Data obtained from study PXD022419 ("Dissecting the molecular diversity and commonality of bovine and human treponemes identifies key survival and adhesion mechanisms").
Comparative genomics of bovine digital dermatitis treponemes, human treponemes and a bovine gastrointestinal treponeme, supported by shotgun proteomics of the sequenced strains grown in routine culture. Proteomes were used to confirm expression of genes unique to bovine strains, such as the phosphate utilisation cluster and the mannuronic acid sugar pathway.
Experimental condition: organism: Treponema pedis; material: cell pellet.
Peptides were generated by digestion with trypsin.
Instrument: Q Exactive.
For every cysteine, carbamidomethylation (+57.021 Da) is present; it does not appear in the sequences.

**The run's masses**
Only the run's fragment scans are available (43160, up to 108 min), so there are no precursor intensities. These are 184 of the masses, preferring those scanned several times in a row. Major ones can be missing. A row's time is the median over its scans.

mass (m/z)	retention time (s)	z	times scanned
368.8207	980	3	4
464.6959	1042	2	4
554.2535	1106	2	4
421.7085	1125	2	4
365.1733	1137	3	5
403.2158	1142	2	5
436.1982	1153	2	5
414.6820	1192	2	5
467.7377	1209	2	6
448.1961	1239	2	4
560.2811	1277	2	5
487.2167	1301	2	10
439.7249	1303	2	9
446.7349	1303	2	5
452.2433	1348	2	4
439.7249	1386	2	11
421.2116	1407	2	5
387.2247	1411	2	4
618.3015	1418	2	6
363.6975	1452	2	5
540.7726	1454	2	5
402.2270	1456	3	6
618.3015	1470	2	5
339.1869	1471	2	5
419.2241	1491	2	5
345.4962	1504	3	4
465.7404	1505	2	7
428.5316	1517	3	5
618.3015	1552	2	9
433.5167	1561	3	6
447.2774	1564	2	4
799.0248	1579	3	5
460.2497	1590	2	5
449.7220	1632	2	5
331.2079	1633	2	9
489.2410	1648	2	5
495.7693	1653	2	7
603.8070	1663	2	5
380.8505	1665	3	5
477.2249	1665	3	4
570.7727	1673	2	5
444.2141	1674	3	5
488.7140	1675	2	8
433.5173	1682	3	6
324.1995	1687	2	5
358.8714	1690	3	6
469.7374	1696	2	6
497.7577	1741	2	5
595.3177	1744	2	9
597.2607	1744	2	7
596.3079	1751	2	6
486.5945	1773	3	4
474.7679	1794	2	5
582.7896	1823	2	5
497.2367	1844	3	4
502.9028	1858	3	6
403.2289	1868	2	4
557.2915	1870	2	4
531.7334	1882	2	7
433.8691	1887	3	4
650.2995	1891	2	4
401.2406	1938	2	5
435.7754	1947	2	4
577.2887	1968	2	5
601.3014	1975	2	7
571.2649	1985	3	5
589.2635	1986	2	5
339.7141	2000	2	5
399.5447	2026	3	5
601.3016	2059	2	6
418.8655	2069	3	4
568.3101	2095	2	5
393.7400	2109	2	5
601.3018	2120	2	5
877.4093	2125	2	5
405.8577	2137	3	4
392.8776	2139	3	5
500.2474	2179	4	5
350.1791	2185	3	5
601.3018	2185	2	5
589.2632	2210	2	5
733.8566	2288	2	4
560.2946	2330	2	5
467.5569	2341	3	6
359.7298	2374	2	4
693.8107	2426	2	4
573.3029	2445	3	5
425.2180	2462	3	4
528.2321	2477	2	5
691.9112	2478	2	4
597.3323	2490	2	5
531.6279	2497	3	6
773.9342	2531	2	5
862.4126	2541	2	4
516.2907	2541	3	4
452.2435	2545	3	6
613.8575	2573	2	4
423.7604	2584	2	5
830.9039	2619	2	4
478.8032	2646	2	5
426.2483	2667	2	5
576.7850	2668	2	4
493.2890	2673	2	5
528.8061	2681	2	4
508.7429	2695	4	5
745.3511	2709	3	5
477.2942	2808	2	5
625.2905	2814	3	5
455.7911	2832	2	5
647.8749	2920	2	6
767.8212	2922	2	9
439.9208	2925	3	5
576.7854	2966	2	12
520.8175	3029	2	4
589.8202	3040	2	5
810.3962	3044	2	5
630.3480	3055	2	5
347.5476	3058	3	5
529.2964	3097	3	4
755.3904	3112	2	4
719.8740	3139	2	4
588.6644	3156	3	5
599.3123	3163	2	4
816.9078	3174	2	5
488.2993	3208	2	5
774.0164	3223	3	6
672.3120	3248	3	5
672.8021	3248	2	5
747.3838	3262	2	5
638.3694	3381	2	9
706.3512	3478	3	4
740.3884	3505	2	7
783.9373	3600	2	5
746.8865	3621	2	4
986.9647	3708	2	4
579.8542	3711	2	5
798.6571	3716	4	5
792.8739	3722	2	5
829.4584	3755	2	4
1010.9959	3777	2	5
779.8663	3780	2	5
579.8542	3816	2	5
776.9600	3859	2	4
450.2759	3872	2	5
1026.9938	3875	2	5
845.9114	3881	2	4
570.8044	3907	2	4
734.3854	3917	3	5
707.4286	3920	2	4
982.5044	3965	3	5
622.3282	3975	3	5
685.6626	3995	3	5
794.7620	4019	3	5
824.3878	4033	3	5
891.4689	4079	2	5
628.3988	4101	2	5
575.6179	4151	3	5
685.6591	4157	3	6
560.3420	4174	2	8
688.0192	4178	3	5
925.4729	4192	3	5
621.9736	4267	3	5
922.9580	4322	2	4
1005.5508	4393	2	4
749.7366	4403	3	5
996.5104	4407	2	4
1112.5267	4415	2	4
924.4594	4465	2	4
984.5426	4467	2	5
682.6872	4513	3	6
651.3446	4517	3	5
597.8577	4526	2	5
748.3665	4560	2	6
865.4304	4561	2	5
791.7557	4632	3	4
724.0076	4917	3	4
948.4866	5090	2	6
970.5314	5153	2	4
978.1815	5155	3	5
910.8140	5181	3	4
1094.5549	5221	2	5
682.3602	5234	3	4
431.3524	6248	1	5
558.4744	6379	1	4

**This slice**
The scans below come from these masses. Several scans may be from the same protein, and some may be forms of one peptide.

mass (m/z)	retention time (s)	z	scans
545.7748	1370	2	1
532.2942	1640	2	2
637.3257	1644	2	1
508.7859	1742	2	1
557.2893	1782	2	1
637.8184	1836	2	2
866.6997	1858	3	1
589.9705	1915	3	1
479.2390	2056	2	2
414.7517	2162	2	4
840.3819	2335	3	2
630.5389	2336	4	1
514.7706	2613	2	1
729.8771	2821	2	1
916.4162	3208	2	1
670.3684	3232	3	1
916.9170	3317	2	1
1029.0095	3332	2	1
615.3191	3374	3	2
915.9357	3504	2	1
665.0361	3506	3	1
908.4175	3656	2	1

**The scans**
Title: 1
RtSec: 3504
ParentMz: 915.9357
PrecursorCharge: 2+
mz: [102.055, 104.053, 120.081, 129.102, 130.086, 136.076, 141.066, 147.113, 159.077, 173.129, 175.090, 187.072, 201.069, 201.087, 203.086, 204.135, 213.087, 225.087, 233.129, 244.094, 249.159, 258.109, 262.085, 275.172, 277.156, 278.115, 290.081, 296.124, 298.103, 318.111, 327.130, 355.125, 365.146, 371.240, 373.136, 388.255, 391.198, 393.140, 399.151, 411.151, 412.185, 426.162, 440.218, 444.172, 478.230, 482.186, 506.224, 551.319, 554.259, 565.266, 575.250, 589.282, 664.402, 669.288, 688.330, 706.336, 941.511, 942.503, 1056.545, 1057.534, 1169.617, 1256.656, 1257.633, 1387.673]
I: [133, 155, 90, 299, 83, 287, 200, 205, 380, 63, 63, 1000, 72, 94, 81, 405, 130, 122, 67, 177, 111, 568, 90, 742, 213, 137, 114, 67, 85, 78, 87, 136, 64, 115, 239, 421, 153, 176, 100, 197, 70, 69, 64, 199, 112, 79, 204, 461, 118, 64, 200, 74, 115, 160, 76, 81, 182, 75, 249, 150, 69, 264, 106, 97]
Matched peaks: y1 = 147.113, y2 = 204.135, y3 = 275.172, y4 = 388.255, y5 = 551.319, y6 = 664.402, y9 = 941.511, y10 = 1056.545, y11 = 1169.617, y12 = 1256.656, b2 = 187.072, b3 = 258.109, b4 = 373.136, b5 = 444.172, y1-H2O = 129.102, y1-NH3 = 130.086, b4-H2O = 355.125, b5-H2O = 426.162, a2 = 159.077, int. AM-CO = 175.090, int. EA = 201.087, int. AM = 203.086, int. YL-CO = 249.159, int. YL = 277.156, int. GGY = 278.115, int. DAM = 318.111, int. GGYL = 391.198, int. DGGY = 393.140, int. YLY = 440.218, immonium E = 102.055, immonium M = 104.053, immonium Y = 136.076
Assignment: GEADAMSLDGGYLYIAGK, 99%

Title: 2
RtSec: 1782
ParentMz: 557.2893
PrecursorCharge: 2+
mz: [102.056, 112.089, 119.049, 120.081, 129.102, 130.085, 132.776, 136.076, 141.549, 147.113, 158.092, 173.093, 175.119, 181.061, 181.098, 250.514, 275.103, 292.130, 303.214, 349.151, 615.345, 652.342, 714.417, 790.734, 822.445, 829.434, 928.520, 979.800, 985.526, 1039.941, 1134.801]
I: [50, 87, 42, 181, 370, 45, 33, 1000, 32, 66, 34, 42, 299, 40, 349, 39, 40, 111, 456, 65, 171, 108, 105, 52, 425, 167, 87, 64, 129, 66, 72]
Matched peaks: y1 = 175.119, y2 = 303.214, y5 = 652.342, y7 = 822.445, b2 = 292.130, b3 = 349.151, y1-NH3 = 158.092, b2-NH3 = 275.103, immonium F = 120.081, immonium Y = 136.076
Assignment: YQGLSFDKR, 99%

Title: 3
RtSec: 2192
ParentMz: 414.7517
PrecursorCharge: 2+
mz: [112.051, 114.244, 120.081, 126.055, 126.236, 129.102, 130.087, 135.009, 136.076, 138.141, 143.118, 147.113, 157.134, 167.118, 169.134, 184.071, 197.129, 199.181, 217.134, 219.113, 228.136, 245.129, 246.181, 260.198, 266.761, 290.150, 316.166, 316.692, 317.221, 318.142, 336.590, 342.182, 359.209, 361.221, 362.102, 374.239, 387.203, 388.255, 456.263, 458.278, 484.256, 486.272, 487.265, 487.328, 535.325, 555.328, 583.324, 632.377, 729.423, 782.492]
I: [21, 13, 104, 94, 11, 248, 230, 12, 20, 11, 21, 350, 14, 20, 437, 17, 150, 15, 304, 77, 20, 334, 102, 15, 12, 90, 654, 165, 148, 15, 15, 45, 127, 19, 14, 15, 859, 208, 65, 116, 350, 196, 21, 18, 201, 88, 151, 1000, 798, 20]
Matched peaks: y1 = 147.113, y2 = 246.181, y3 = 317.221, y4 = 388.255, y5 = 535.325, y6 = 632.377, y6^2+ = 316.692, y7 = 729.423, b2 = 197.129, b6 = 583.324, y1-H2O = 129.102, y1-NH3 = 130.087, a2 = 169.134, a6 = 555.328, int. PF-CO = 217.134, int. FA = 219.113, int. PF = 245.129, int. FAA = 290.150, int. PFA = 316.166, int. PPF = 342.182, int. PFAA = 387.203, int. PPFAA = 484.256, int. PFAAV = 486.272, immonium F = 120.081
Assignment: VPPFAAVK, 99%

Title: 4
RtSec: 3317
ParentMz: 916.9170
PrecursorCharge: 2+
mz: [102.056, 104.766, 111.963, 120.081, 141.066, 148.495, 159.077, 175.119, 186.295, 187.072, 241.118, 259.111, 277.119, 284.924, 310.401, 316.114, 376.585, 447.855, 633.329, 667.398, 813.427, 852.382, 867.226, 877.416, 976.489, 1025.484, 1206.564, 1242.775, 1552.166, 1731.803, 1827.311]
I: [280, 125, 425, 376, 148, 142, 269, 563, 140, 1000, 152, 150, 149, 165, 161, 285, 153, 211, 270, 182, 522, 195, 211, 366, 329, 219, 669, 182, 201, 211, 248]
Matched peaks: y1 = 175.119, y5 = 633.329, y7 = 877.416, b2 = 187.072, b3 = 316.114, y7-CH4SO = 813.427, y8-CH4SO = 976.489, a2 = 159.077, immonium E = 102.056, immonium F = 120.081
Assignment: GEEFVTEYPM(ox)PVFDR isolated at M+1, 70%

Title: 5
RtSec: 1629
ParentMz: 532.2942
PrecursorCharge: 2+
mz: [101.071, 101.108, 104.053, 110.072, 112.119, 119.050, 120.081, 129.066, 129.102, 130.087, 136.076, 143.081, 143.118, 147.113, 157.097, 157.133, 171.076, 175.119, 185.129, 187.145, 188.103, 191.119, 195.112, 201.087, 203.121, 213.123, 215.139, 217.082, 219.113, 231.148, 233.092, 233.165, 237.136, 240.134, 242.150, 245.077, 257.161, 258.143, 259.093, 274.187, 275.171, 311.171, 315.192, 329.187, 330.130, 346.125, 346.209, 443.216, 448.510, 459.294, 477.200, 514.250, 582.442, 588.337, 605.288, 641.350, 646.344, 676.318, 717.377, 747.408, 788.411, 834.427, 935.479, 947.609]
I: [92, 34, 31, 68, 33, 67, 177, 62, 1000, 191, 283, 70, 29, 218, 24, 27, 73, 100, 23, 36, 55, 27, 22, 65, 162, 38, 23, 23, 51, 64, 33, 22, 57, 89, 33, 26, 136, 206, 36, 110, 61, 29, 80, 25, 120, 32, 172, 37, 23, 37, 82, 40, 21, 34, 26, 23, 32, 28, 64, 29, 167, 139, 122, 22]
Matched peaks: y1 = 147.113, y2 = 275.171, y3 = 346.209, y4 = 459.294, y5 = 588.337, y6 = 717.377, y7 = 788.411, y8 = 935.479, b5 = 605.288, y1-H2O = 129.102, y1-NH3 = 130.087, y2-H2O = 257.161, y2-NH3 = 258.143, y3-NH3 = 329.187, a1 = 101.108, int. AEE = 330.130, int. AEEI = 443.216, int. FAEE = 477.200, immonium Q = 101.071, immonium F = 120.081
Assignment: KFAEEIAQK, 99%

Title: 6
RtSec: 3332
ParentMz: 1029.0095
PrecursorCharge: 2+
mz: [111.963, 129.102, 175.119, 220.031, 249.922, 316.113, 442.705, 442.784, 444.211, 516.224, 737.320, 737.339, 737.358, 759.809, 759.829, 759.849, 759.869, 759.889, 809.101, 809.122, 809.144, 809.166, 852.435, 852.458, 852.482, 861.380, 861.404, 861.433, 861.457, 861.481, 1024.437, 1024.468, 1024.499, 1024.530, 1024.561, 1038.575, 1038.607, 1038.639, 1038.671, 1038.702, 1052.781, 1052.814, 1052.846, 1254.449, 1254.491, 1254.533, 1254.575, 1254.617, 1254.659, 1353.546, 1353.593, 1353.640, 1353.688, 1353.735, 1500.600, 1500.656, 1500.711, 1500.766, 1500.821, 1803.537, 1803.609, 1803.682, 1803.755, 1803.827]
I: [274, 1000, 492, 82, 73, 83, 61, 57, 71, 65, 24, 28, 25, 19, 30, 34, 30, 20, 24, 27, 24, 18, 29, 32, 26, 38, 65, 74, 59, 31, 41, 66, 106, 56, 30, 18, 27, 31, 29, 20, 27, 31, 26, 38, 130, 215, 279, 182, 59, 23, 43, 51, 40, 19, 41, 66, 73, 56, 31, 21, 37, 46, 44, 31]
Matched peaks: y1 = 175.119, y7 = 861.433, y8 = 1024.499, y10 = 1254.575, y11 = 1353.640, y12 = 1500.711, int. GEE = 316.113, int. KGEE = 444.211
Assignment: IKGEEFVTEYPMPVFDR, 90%

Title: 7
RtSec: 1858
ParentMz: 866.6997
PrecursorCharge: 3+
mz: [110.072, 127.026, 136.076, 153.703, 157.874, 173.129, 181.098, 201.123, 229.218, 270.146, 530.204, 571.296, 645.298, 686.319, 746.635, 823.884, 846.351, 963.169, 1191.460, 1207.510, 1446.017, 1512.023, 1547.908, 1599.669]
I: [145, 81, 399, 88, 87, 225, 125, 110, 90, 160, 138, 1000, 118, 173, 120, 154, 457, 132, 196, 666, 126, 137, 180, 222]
Matched peaks: y5 = 571.296, y6 = 686.319, y7 = 846.351, y10 = 1207.510, y14 = 1599.669, b2 = 201.123, b3-H2O = 270.146, a2 = 173.129, immonium H = 110.072, immonium Y = 136.076
Assignment: LSSADSETAHGGYDPTYCN(deam)ANPNR, 85%

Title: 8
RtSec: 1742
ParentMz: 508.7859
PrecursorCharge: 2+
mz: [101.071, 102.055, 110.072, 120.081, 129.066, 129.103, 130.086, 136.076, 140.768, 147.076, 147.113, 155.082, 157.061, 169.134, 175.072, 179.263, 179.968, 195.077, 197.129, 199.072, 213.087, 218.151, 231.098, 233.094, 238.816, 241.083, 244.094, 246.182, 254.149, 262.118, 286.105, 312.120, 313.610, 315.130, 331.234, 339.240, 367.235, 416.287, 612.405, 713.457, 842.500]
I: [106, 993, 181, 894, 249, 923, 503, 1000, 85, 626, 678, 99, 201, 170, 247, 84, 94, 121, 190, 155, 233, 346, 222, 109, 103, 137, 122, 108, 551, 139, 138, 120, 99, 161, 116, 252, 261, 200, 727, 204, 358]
Matched peaks: y1 = 147.113, y2 = 246.182, y4 = 416.287, y6 = 612.405, y7 = 713.457, y8 = 842.500, b2 = 175.072, y1-H2O = 129.103, y1-NH3 = 130.086, b2-H2O = 157.061, b3-H2O = 286.105, a2 = 147.076, int. PVG = 254.149, int. PVGI = 367.235, immonium E = 102.055
Assignment: SSETPVGIVK, 99%

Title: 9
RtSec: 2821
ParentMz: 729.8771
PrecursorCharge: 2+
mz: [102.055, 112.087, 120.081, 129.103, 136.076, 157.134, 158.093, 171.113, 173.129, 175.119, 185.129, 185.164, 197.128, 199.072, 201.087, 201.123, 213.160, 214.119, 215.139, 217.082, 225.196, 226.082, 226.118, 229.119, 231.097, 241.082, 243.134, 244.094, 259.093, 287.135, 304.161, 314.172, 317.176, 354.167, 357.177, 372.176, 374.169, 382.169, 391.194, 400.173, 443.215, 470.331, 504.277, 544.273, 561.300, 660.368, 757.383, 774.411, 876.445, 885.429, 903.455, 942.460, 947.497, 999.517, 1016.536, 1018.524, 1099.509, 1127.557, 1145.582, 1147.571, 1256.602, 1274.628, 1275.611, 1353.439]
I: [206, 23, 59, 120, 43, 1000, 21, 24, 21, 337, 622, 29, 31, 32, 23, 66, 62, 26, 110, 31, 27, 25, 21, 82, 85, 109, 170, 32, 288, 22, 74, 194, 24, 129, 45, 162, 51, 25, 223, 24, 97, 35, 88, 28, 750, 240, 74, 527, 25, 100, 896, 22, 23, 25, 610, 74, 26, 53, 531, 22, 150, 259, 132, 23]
Matched peaks: y1 = 175.119, y2 = 304.161, y3 = 391.194, y4 = 504.277, y5 = 561.300, y6 = 660.368, y7 = 774.411, y8 = 903.455, y9 = 1016.536, y10 = 1145.582, y11 = 1274.628, b2 = 185.129, b3 = 314.172, b4 = 443.215, y1-NH3 = 158.093, y2-NH3 = 287.135, y3-NH3 = 374.169, y5-NH3 = 544.273, y7-NH3 = 757.383, y9-NH3 = 999.517, y11-H2O = 1256.602, a2 = 157.134, int. GL = 171.113, int. LS-CO = 173.129, int. SE-H2O = 199.072, int. LS = 201.123, int. NV = 214.119, int. LE-CO = 215.139, int. SE = 217.082, int. EN-H2O = 226.082, int. EE-CO = 231.097, int. EE-H2O = 241.082, int. LE = 243.134, int. EN = 244.094, int. EE = 259.093, int. LEE-H2O = 354.167, int. LEN = 357.177, int. LEE = 372.176, immonium E = 102.055, immonium R-NH3 = 112.087
Assignment: ALEELENVGLSER, 99%

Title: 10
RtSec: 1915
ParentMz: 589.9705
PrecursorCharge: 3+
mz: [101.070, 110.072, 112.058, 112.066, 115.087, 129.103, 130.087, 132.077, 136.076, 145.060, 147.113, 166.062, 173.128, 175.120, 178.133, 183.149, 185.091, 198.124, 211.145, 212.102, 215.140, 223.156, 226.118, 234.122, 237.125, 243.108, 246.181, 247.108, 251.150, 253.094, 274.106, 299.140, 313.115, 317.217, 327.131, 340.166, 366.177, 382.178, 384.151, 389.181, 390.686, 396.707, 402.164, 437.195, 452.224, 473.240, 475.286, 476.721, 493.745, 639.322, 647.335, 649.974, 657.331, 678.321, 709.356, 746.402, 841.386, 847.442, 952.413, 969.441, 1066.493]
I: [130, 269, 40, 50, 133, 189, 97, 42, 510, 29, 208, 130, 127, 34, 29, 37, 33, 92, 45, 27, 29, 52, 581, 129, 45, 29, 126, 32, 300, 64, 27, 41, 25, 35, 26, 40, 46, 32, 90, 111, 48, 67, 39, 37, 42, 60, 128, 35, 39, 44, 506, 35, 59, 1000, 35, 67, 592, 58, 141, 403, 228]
Matched peaks: y1 = 147.113, y2 = 246.181, y3 = 317.217, y5 = 475.286, y7 = 647.335, y8 = 746.402, b2 = 251.150, b3 = 366.177, b5 = 657.331, y1-H2O = 129.103, y1-NH3 = 130.087, b5-H2O = 639.322, b7-H2O^2+ = 452.224, a2 = 223.156, immonium H = 110.072, immonium Y = 136.076
Assignment: LHDKYYTTVGN(deam)GTAVK, 98%

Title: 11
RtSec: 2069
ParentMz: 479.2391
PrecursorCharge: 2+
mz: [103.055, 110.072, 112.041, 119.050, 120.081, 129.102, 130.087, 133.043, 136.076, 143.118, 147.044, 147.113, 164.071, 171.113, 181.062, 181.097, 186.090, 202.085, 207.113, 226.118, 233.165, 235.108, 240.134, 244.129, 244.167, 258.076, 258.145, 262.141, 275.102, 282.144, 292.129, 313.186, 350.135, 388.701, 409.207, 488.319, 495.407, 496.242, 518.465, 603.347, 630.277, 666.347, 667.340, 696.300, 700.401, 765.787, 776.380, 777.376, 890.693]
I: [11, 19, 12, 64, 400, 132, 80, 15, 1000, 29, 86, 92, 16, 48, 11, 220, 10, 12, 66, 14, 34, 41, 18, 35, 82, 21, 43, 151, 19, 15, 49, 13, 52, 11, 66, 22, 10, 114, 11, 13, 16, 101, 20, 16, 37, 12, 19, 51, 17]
Relative to scan 2, this peptide measures about 156.10 Da lighter. Shared peaks include that scan's b2. Moved by the same mass: scan 2's y2 to 147.113 (y1 here), y5 to 496.242 (y4 here), y7 to 666.347 (y6 here).
Matched peaks: y1 = 147.113, y2 = 262.141, y3 = 409.207, y4 = 496.242, y6 = 666.347, b2 = 292.129, y1-H2O = 129.102, y1-NH3 = 130.087, y2-H2O = 244.129, y7-NH3 = 777.376, y7-H2O^2+ = 388.701, b2-NH3 = 275.102, int. GL-CO = 143.118, int. GL = 171.113, int. QG = 186.090, int. SF-CO = 207.113, int. SF = 235.108, int. GLS-H2O = 240.134, int. GLS = 258.145, int. SFD = 350.135, immonium F = 120.081, immonium Y = 136.076
Assignment: YQGLSFDK, 99%

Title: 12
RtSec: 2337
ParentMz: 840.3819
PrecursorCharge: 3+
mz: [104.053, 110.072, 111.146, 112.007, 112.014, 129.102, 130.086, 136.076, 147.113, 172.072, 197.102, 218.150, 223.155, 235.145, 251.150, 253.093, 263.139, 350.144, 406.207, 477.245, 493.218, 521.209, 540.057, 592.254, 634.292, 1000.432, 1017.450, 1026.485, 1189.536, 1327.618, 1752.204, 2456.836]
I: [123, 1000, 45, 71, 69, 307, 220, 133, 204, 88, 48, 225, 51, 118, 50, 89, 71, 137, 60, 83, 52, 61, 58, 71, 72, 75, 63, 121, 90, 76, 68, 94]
Matched peaks: y1 = 147.113, y2 = 218.150, y4 = 406.207, y5 = 477.245, y10 = 1026.485, y11 = 1189.536, b2 = 172.072, b5 = 521.209, b6 = 634.292, y1-H2O = 129.102, y1-NH3 = 130.086, b10-H2O = 1017.450, int. HI-CO = 223.155, int. HI = 251.150, int. DH = 253.093, int. PDH = 350.144, immonium M = 104.053, immonium H = 110.072, immonium Y = 136.076
Assignment: GNPDHIEASNASHYGEYSIAGMAK, 90%

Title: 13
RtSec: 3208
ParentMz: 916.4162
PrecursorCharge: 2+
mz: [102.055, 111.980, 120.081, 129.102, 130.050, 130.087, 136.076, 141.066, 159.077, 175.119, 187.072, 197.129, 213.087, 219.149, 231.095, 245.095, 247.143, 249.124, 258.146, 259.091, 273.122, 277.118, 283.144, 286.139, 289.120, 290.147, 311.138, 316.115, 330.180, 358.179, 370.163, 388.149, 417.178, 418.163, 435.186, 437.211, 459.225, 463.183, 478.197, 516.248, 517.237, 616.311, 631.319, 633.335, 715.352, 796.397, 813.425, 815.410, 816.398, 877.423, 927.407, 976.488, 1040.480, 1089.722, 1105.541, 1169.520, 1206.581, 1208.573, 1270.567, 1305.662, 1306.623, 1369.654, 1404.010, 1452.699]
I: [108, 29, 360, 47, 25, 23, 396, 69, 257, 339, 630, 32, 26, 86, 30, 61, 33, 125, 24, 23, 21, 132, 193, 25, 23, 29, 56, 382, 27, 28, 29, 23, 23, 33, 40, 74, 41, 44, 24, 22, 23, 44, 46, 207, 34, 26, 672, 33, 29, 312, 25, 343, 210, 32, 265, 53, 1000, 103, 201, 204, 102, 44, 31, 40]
Matched peaks: y1 = 175.119, y2 = 290.147, y3 = 437.211, y5 = 633.335, y7 = 877.423, y8 = 1040.480, y9 = 1169.520, y10 = 1270.567, y11 = 1369.654, b2 = 187.072, b3 = 316.115, b4 = 463.183, y2-NH3 = 273.122, y5-NH3 = 616.311, y7-CH4SO = 813.425, y8-CH4SO = 976.488, y10-CH4SO = 1206.581, a2 = 159.077, a4 = 435.186, int. PV = 197.129, int. TE-H2O = 213.087, int. FV-CO = 219.149, int. TE = 231.095, int. PM(ox) = 245.095, int. FV = 247.143, int. EF-CO = 249.124, int. EE = 259.091, int. EF = 277.118, int. PVFD = 459.225, immonium E = 102.055, immonium F = 120.081, immonium Y = 136.076
Assignment: GEEFVTEYPM(ox)PVFDR, 99%

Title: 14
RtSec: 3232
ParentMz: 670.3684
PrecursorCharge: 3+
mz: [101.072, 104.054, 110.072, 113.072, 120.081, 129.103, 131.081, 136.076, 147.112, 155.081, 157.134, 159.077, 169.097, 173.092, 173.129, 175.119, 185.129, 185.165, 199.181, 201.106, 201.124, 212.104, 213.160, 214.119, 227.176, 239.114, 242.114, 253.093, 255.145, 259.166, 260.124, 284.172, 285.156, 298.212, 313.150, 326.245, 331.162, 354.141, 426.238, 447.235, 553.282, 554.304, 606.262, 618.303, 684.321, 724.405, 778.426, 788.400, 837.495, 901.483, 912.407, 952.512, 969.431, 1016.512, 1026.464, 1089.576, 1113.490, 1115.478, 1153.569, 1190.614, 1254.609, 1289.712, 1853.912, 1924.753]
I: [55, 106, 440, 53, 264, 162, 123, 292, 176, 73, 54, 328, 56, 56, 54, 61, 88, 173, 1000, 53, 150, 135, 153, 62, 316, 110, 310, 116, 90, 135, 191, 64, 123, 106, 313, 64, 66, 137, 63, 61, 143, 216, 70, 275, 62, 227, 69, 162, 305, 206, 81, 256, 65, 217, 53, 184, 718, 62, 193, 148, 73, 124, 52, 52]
Matched peaks: y1 = 175.119, y6 = 618.303, y8 = 788.400, y9 = 901.483, y10 = 1016.512, y11 = 1153.569, y12 = 1254.609, b2 = 159.077, b3 = 260.124, b4 = 331.162, y2-NH3 = 255.145, y6-CH4SO = 554.304, y8-CH4SO = 724.405, y9-CH4SO = 837.495, y10-CH4SO = 952.512, y11-CH4SO = 1089.576, b3-H2O = 242.114, b4-H2O = 313.150, b5-H2O = 426.238, a2 = 131.081, int. AII = 298.212, int. IIV = 326.245, int. THD = 354.141, immonium M = 104.054, immonium H = 110.072
Assignment: TGTAIIVVTHDLGIGAM(ox)APR, 99%
Looks chimeric with: IISGGPMMGFAMK/2 at m/z 670.34, with y1 = 147.112, b2 = 227.176, y5 = 553.282, y6 = 684.321, y8 = 912.407, y9 = 969.431, y11 = 1113.490

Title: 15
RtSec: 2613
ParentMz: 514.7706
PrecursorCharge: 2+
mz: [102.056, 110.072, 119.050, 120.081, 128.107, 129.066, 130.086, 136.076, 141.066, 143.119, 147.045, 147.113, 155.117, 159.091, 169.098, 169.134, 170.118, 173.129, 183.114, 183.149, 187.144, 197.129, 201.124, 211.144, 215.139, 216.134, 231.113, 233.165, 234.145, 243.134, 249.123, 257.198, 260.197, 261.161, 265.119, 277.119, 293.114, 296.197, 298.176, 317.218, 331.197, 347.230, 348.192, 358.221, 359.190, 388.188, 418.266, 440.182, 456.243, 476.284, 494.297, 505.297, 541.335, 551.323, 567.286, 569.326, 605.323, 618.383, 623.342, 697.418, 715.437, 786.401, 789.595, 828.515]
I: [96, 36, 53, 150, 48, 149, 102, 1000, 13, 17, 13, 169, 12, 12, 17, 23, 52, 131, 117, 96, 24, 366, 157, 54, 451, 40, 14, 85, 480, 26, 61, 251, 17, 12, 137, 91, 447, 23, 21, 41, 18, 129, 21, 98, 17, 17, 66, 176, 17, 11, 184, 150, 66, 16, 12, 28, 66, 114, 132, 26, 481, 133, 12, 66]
Matched peaks: y1 = 147.113, y2 = 234.145, y3 = 347.230, y4 = 494.297, y5 = 623.342, y6 = 786.401, b2 = 243.134, y1-NH3 = 130.086, y2-H2O = 216.134, y4-H2O = 476.284, y5-H2O = 605.323, b3-H2O = 388.188, a1 = 102.056, a2 = 215.139, int. FI-CO = 233.165, int. EF-CO = 249.123, int. FI = 261.161, int. YE-CO = 265.119, int. EF = 277.119, int. YE = 293.114, int. FIS = 348.192, int. YEF = 440.182, immonium F = 120.081, immonium Y = 136.076
Assignment: EIYEFISK, 99%
Looks chimeric with: VTIPLSTGLK/2 at m/z 514.82, with b2 = 201.124, y2 = 260.197, y3 = 317.218, y4 = 418.266, y5 = 505.297, y6 = 618.383, y7 = 715.437, y8 = 828.515

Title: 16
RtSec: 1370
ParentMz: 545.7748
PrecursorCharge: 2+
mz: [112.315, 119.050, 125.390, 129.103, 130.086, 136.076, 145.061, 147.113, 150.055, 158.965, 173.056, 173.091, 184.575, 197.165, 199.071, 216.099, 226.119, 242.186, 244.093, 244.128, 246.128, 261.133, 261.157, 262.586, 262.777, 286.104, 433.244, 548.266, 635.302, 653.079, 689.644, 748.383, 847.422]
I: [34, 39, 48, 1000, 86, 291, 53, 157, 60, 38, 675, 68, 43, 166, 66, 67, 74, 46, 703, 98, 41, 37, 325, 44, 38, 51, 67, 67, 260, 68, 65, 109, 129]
Matched peaks: y1 = 147.113, y2 = 261.157, y4 = 433.244, y5 = 548.266, y6 = 635.302, y7 = 748.383, b2 = 173.056, b3 = 244.093, y1-H2O = 129.103, y1-NH3 = 130.086, y2-NH3 = 244.128, a2 = 145.061, a3 = 216.099, int. TA = 173.091
Assignment: DGAVISDTANK, 99%

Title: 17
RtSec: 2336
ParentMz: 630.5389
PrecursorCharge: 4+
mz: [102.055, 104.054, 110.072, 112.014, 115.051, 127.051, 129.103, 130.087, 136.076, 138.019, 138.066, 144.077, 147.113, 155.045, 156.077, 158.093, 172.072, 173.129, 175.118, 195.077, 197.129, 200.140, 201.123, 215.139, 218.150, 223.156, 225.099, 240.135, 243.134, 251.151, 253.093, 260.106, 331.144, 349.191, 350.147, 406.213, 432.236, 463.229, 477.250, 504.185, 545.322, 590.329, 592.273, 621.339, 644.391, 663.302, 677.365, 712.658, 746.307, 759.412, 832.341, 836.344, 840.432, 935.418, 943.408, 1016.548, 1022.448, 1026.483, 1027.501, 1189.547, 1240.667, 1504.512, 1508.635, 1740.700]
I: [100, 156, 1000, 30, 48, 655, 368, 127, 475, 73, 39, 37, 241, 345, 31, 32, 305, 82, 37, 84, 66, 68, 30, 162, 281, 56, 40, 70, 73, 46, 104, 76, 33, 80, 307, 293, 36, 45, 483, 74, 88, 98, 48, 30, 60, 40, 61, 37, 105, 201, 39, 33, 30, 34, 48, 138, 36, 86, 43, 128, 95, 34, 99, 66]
Same neutral mass as scan 12, in a different charge state and at about the same time. Shared peaks include scan 12's b2, y1, y2, y4, y5, y10 and y11.
Matched peaks: y1 = 147.113, y2 = 218.150, y3 = 349.191, y4 = 406.213, y5 = 477.250, y6 = 590.329, y7 = 677.365, y8 = 840.432, y10 = 1026.483, y11 = 1189.547, y18^2+ = 943.408, y20^3+ = 712.658, b2 = 172.072, y1-H2O = 129.103, y1-NH3 = 130.087, y2-H2O = 200.140, y2-NH3 = 201.123, b2-NH3 = 155.045, b5-NH3 = 504.185, b7-NH3 = 746.307, a2 = 144.077, int. HI-CO = 223.156, int. SH = 225.099, int. HI = 251.151, int. DH = 253.093, int. AGM = 260.106, int. AGMA = 331.144, int. PDH = 350.147, int. PDHI = 463.229, int. PDHIE = 592.273, immonium E = 102.055, immonium M = 104.054, immonium H = 110.072, immonium Y = 136.076
Assignment: GNPDHIEASNASHYGEYSIAGMAK, 99%
Looks chimeric with: EIEKDVIAWR/2 at m/z 629.84, with y1 = 175.118, b2 = 243.134, y3 = 432.236, y4 = 545.322, y5 = 644.391, y6 = 759.412, y8 = 1016.548

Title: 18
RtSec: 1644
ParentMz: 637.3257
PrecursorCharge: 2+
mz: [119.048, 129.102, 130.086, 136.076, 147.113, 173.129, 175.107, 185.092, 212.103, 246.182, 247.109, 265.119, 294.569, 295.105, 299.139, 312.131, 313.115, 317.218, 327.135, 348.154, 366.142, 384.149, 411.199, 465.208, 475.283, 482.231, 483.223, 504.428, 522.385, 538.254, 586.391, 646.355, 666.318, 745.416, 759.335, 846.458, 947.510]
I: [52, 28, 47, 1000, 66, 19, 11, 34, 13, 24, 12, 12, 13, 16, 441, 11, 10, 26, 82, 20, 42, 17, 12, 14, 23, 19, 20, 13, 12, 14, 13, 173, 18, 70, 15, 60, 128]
Compared with scan 10, this peptide measures about 494.25 Da lighter. Shared peaks include scan 10's y1, y2, y3 and y5.
Matched peaks: y1 = 147.113, y2 = 246.182, y3 = 317.218, y5 = 475.283, y7 = 646.355, y8 = 745.416, y9 = 846.458, y10 = 947.510, b2 = 327.135, y1-H2O = 129.102, y1-NH3 = 130.086, a2 = 299.139, int. YT-H2O = 247.109, int. YT = 265.119, immonium Y = 136.076
Assignment: YYTTVGNGTAVK, 99%

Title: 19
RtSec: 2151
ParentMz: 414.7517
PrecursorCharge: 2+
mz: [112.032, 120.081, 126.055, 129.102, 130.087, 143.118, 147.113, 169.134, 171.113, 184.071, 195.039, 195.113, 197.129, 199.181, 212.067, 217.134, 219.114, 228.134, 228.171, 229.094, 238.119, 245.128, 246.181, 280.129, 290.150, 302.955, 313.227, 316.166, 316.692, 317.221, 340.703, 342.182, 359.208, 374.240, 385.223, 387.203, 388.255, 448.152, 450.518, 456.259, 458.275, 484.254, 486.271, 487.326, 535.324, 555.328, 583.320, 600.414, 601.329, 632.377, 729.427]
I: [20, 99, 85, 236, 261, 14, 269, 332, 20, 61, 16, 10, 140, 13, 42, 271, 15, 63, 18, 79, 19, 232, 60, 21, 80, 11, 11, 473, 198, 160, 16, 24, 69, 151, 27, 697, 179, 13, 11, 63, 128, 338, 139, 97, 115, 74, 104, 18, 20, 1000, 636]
Same precursor as scan 3. The peaks in common include scan 3's y1, y2, y3, y4, y5, y6, y6^2+ and y7.
Matched peaks: y1 = 147.113, y2 = 246.181, y3 = 317.221, y4 = 388.255, y5 = 535.324, y6 = 632.377, y6^2+ = 316.692, y7 = 729.427, b2 = 197.129, b6 = 583.320, y1-H2O = 129.102, y1-NH3 = 130.087, y2-H2O = 228.171, a2 = 169.134, a6 = 555.328, int. AV-CO = 143.118, int. AV = 171.113, int. PP = 195.113, int. PF-CO = 217.134, int. FA = 219.114, int. PF = 245.128, int. FAA = 290.150, int. PFA = 316.166, int. PPF = 342.182, int. PFAA = 387.203, int. PPFAA = 484.254, int. PFAAV = 486.271, immonium F = 120.081
Assignment: VPPFAAVK, 99%

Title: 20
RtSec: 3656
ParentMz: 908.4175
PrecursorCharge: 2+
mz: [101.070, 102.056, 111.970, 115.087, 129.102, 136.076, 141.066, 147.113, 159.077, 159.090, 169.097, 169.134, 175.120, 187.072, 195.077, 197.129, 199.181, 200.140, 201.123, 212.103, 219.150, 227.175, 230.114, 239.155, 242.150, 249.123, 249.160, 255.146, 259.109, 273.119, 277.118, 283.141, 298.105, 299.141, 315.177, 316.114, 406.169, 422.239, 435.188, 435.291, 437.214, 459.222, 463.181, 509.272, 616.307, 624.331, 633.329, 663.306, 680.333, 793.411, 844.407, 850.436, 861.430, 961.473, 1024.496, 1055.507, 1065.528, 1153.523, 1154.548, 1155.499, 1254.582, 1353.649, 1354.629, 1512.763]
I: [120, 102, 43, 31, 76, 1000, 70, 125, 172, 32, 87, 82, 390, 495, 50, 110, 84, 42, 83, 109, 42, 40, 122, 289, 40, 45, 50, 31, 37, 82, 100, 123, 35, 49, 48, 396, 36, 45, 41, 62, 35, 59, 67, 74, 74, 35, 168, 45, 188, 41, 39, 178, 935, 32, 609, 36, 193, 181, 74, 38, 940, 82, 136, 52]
Compared with scan 13, the neutral mass is about 16.00 Da lighter. Recurring here: that scan's b2, b3, b4, y1, y3 and y5. Moved by the same mass: scan 13's y7 to 861.430, y8 to 1024.496, y9 to 1153.523, y10 to 1254.582, y11 to 1353.649.
Matched peaks: y1 = 175.120, y3 = 437.214, y5 = 633.329, y7 = 861.430, y8 = 1024.496, y9 = 1153.523, y10 = 1254.582, y11 = 1353.649, b2 = 187.072, b3 = 316.114, b4 = 463.181, b6 = 663.306, y2-NH3 = 273.119, y5-NH3 = 616.307, y7-NH3 = 844.407, b3-H2O = 298.105, a2 = 159.077, a4 = 435.188, int. PV-CO = 169.134, int. PV = 197.129, int. VT = 201.123, int. EF-CO = 249.123, int. EF-H2O = 259.109, int. EF = 277.118, int. PVFD = 459.222, immonium E = 102.056, immonium Y = 136.076
Assignment: GEEFVTEYPMPVFDR, 99%

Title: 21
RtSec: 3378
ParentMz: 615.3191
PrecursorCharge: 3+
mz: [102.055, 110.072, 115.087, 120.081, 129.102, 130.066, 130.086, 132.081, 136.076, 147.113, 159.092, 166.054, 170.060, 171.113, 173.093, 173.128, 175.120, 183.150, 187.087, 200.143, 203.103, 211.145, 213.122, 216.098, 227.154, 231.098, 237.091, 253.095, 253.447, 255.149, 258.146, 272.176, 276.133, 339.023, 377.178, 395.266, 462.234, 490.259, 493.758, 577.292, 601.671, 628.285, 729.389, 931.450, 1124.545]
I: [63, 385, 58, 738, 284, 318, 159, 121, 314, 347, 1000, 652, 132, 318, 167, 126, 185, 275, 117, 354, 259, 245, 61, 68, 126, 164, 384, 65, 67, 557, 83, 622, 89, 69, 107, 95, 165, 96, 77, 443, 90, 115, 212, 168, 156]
Matched peaks: y1 = 175.120, y3 = 377.178, y4 = 490.259, y5 = 577.292, y10 = 1124.545, b2 = 171.113, immonium H = 110.072, immonium F = 120.081
Assignment: LGAPLMHDTAFISLSDR, 85%

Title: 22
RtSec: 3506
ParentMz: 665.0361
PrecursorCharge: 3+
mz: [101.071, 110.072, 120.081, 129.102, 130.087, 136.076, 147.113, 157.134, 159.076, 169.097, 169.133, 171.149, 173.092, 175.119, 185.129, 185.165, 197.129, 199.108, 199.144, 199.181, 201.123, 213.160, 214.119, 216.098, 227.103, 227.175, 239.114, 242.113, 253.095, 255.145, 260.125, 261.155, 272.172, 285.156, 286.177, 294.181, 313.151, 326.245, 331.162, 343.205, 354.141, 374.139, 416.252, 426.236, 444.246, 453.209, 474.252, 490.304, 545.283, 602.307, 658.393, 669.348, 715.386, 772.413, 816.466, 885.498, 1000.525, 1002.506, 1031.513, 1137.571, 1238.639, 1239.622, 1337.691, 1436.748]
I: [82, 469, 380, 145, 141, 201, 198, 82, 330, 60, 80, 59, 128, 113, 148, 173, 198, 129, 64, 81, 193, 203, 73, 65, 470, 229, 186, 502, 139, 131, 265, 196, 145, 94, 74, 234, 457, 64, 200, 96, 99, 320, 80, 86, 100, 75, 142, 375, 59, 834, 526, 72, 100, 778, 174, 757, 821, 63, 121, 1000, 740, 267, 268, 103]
Compared with scan 14, this peptide measures about 16.00 Da lighter. The peaks in common include scan 14's b2, b3, b4 and y1. Shifted by that mass: scan 14's y6 to 602.307, y8 to 772.413, y9 to 885.498, y10 to 1000.525, y11 to 1137.571.
Matched peaks: y1 = 175.119, y2 = 272.172, y3 = 343.205, y4 = 474.252, y5 = 545.283, y6 = 602.307, y7 = 715.386, y8 = 772.413, y9 = 885.498, y10 = 1000.525, y11 = 1137.571, y12 = 1238.639, y13 = 1337.691, y13^2+ = 669.348, y14 = 1436.748, b2 = 159.076, b3 = 260.125, b4 = 331.162, b5 = 444.246, y2-NH3 = 255.145, b3-H2O = 242.113, b4-H2O = 313.151, b5-H2O = 426.236, a5 = 416.252, int. AI-CO = 157.134, int. AP = 169.097, int. VV-CO = 171.149, int. TA = 173.092, int. AI = 185.129, int. IV-CO = 185.165, int. VV = 199.144, int. II-CO = 199.181, int. VT = 201.123, int. IV = 213.160, int. II = 227.175, int. TH = 239.114, int. HD = 253.095, int. TAI = 286.177, int. IIV = 326.245, int. THD = 354.141, int. VTHD = 453.209, immonium H = 110.072
Assignment: TGTAIIVVTHDLGIGAMAPR, 99%

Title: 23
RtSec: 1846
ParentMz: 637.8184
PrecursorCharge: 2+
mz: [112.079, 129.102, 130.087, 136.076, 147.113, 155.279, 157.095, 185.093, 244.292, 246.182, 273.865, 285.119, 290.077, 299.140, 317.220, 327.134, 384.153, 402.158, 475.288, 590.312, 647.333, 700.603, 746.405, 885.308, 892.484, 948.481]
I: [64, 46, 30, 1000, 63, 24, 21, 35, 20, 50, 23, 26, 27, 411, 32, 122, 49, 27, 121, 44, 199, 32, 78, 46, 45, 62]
Relative to scan 18, the neutral mass is about 0.99 Da heavier. The peaks in common include that scan's b2, y1, y2, y3 and y5. Shifted by that mass: scan 18's y7 to 647.333, y8 to 746.405, y10 to 948.481.
Matched peaks: y1 = 147.113, y2 = 246.182, y3 = 317.220, y5 = 475.288, y6 = 590.312, y7 = 647.333, y8 = 746.405, y10 = 948.481, b2 = 327.134, y1-H2O = 129.102, y1-NH3 = 130.087, a2 = 299.140, int. VG = 157.095, immonium Y = 136.076
Assignment: YYTTVGN(deam)GTAVK, 99%

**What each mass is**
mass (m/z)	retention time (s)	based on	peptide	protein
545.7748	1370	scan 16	DGAVISDTANK	Phosphonate-transporting ATPase (S5ZS69)
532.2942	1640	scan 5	KFAEEIAQK	Glycine reductase complex selenoprotein GrdB2 (S5ZPS2)
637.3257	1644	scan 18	YYTTVGNGTAVK	Glycine reductase complex selenoprotein GrdB2 (S5ZPS2)
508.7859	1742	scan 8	SSETPVGIVK	cobJ
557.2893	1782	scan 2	YQGLSFDKR	Phosphonate-transporting ATPase (S5ZS69)
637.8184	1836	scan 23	YYTTVGN(deam)GTAVK	Glycine reductase complex selenoprotein GrdB2 (S5ZPS2)
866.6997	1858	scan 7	LSSADSETAHGGYDPTYCN(deam)ANPNR	Glycine reductase complex selenoprotein GrdB2 (S5ZPS2)
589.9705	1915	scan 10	LHDKYYTTVGN(deam)GTAVK	Glycine reductase complex selenoprotein GrdB2 (S5ZPS2)
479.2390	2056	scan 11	YQGLSFDK	Phosphonate-transporting ATPase (S5ZS69)
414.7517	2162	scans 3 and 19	VPPFAAVK	Glycine reductase complex selenoprotein GrdB2 (S5ZPS2)
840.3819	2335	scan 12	GNPDHIEASNASHYGEYSIAGMAK	Glycine reductase complex selenoprotein GrdB2 (S5ZPS2)
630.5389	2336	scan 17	GNPDHIEASNASHYGEYSIAGMAK	Glycine reductase complex selenoprotein GrdB2 (S5ZPS2)
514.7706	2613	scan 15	EIYEFISK	Uncharacterized protein (S6A044)
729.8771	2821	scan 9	ALEELENVGLSER	Phosphonate-transporting ATPase (S5ZS69)
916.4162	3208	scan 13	GEEFVTEYPM(ox)PVFDR	Glycine reductase complex selenoprotein GrdB2 (S5ZPS2)
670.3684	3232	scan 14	TGTAIIVVTHDLGIGAM(ox)APR	Phosphonate-transporting ATPase (S5ZS69)
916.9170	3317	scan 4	GEEFVTEYPM(ox)PVFDR isolated at M+1 (uncertain)	Glycine reductase complex selenoprotein GrdB2 (S5ZPS2), if the peptide is right
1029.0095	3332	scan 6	IKGEEFVTEYPMPVFDR	Glycine reductase complex selenoprotein GrdB2 (S5ZPS2)
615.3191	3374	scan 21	LGAPLMHDTAFISLSDR	cobJ
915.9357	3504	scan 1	GEADAMSLDGGYLYIAGK	TF of Bos taurus, a contaminant
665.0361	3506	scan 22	TGTAIIVVTHDLGIGAMAPR	Phosphonate-transporting ATPase (S5ZS69)
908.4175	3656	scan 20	GEEFVTEYPMPVFDR	Glycine reductase complex selenoprotein GrdB2 (S5ZPS2)

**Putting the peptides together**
- Scans 2, 9, 11, 14, 16 and 22: 5 peptides of Phosphonate-transporting ATPase (TPE_0414, S5ZS69, Treponema pedis). These scans cover residues 114-122, 126-138, 194-213 and 219-229 of its 231 residues.
- Scans 3, 5, 6, 7, 10, 12, 13, 17, 18, 19, 20 and 23: 8 peptides of Glycine reductase complex selenoprotein GrdB2 (TPE_2133, S5ZPS2, Treponema pedis). These scans cover residues 197-221, 240-287, 306-321 and 325-333 of its 347 residues. Scan 4 may belong here too.
- Scans 8 and 21: 2 peptides of Precorrin-3B C(17)-methyltransferase (cobJ, S6A8D9, Treponema pedis). These scans cover residues 127-143 and 190-199 of its 250 residues.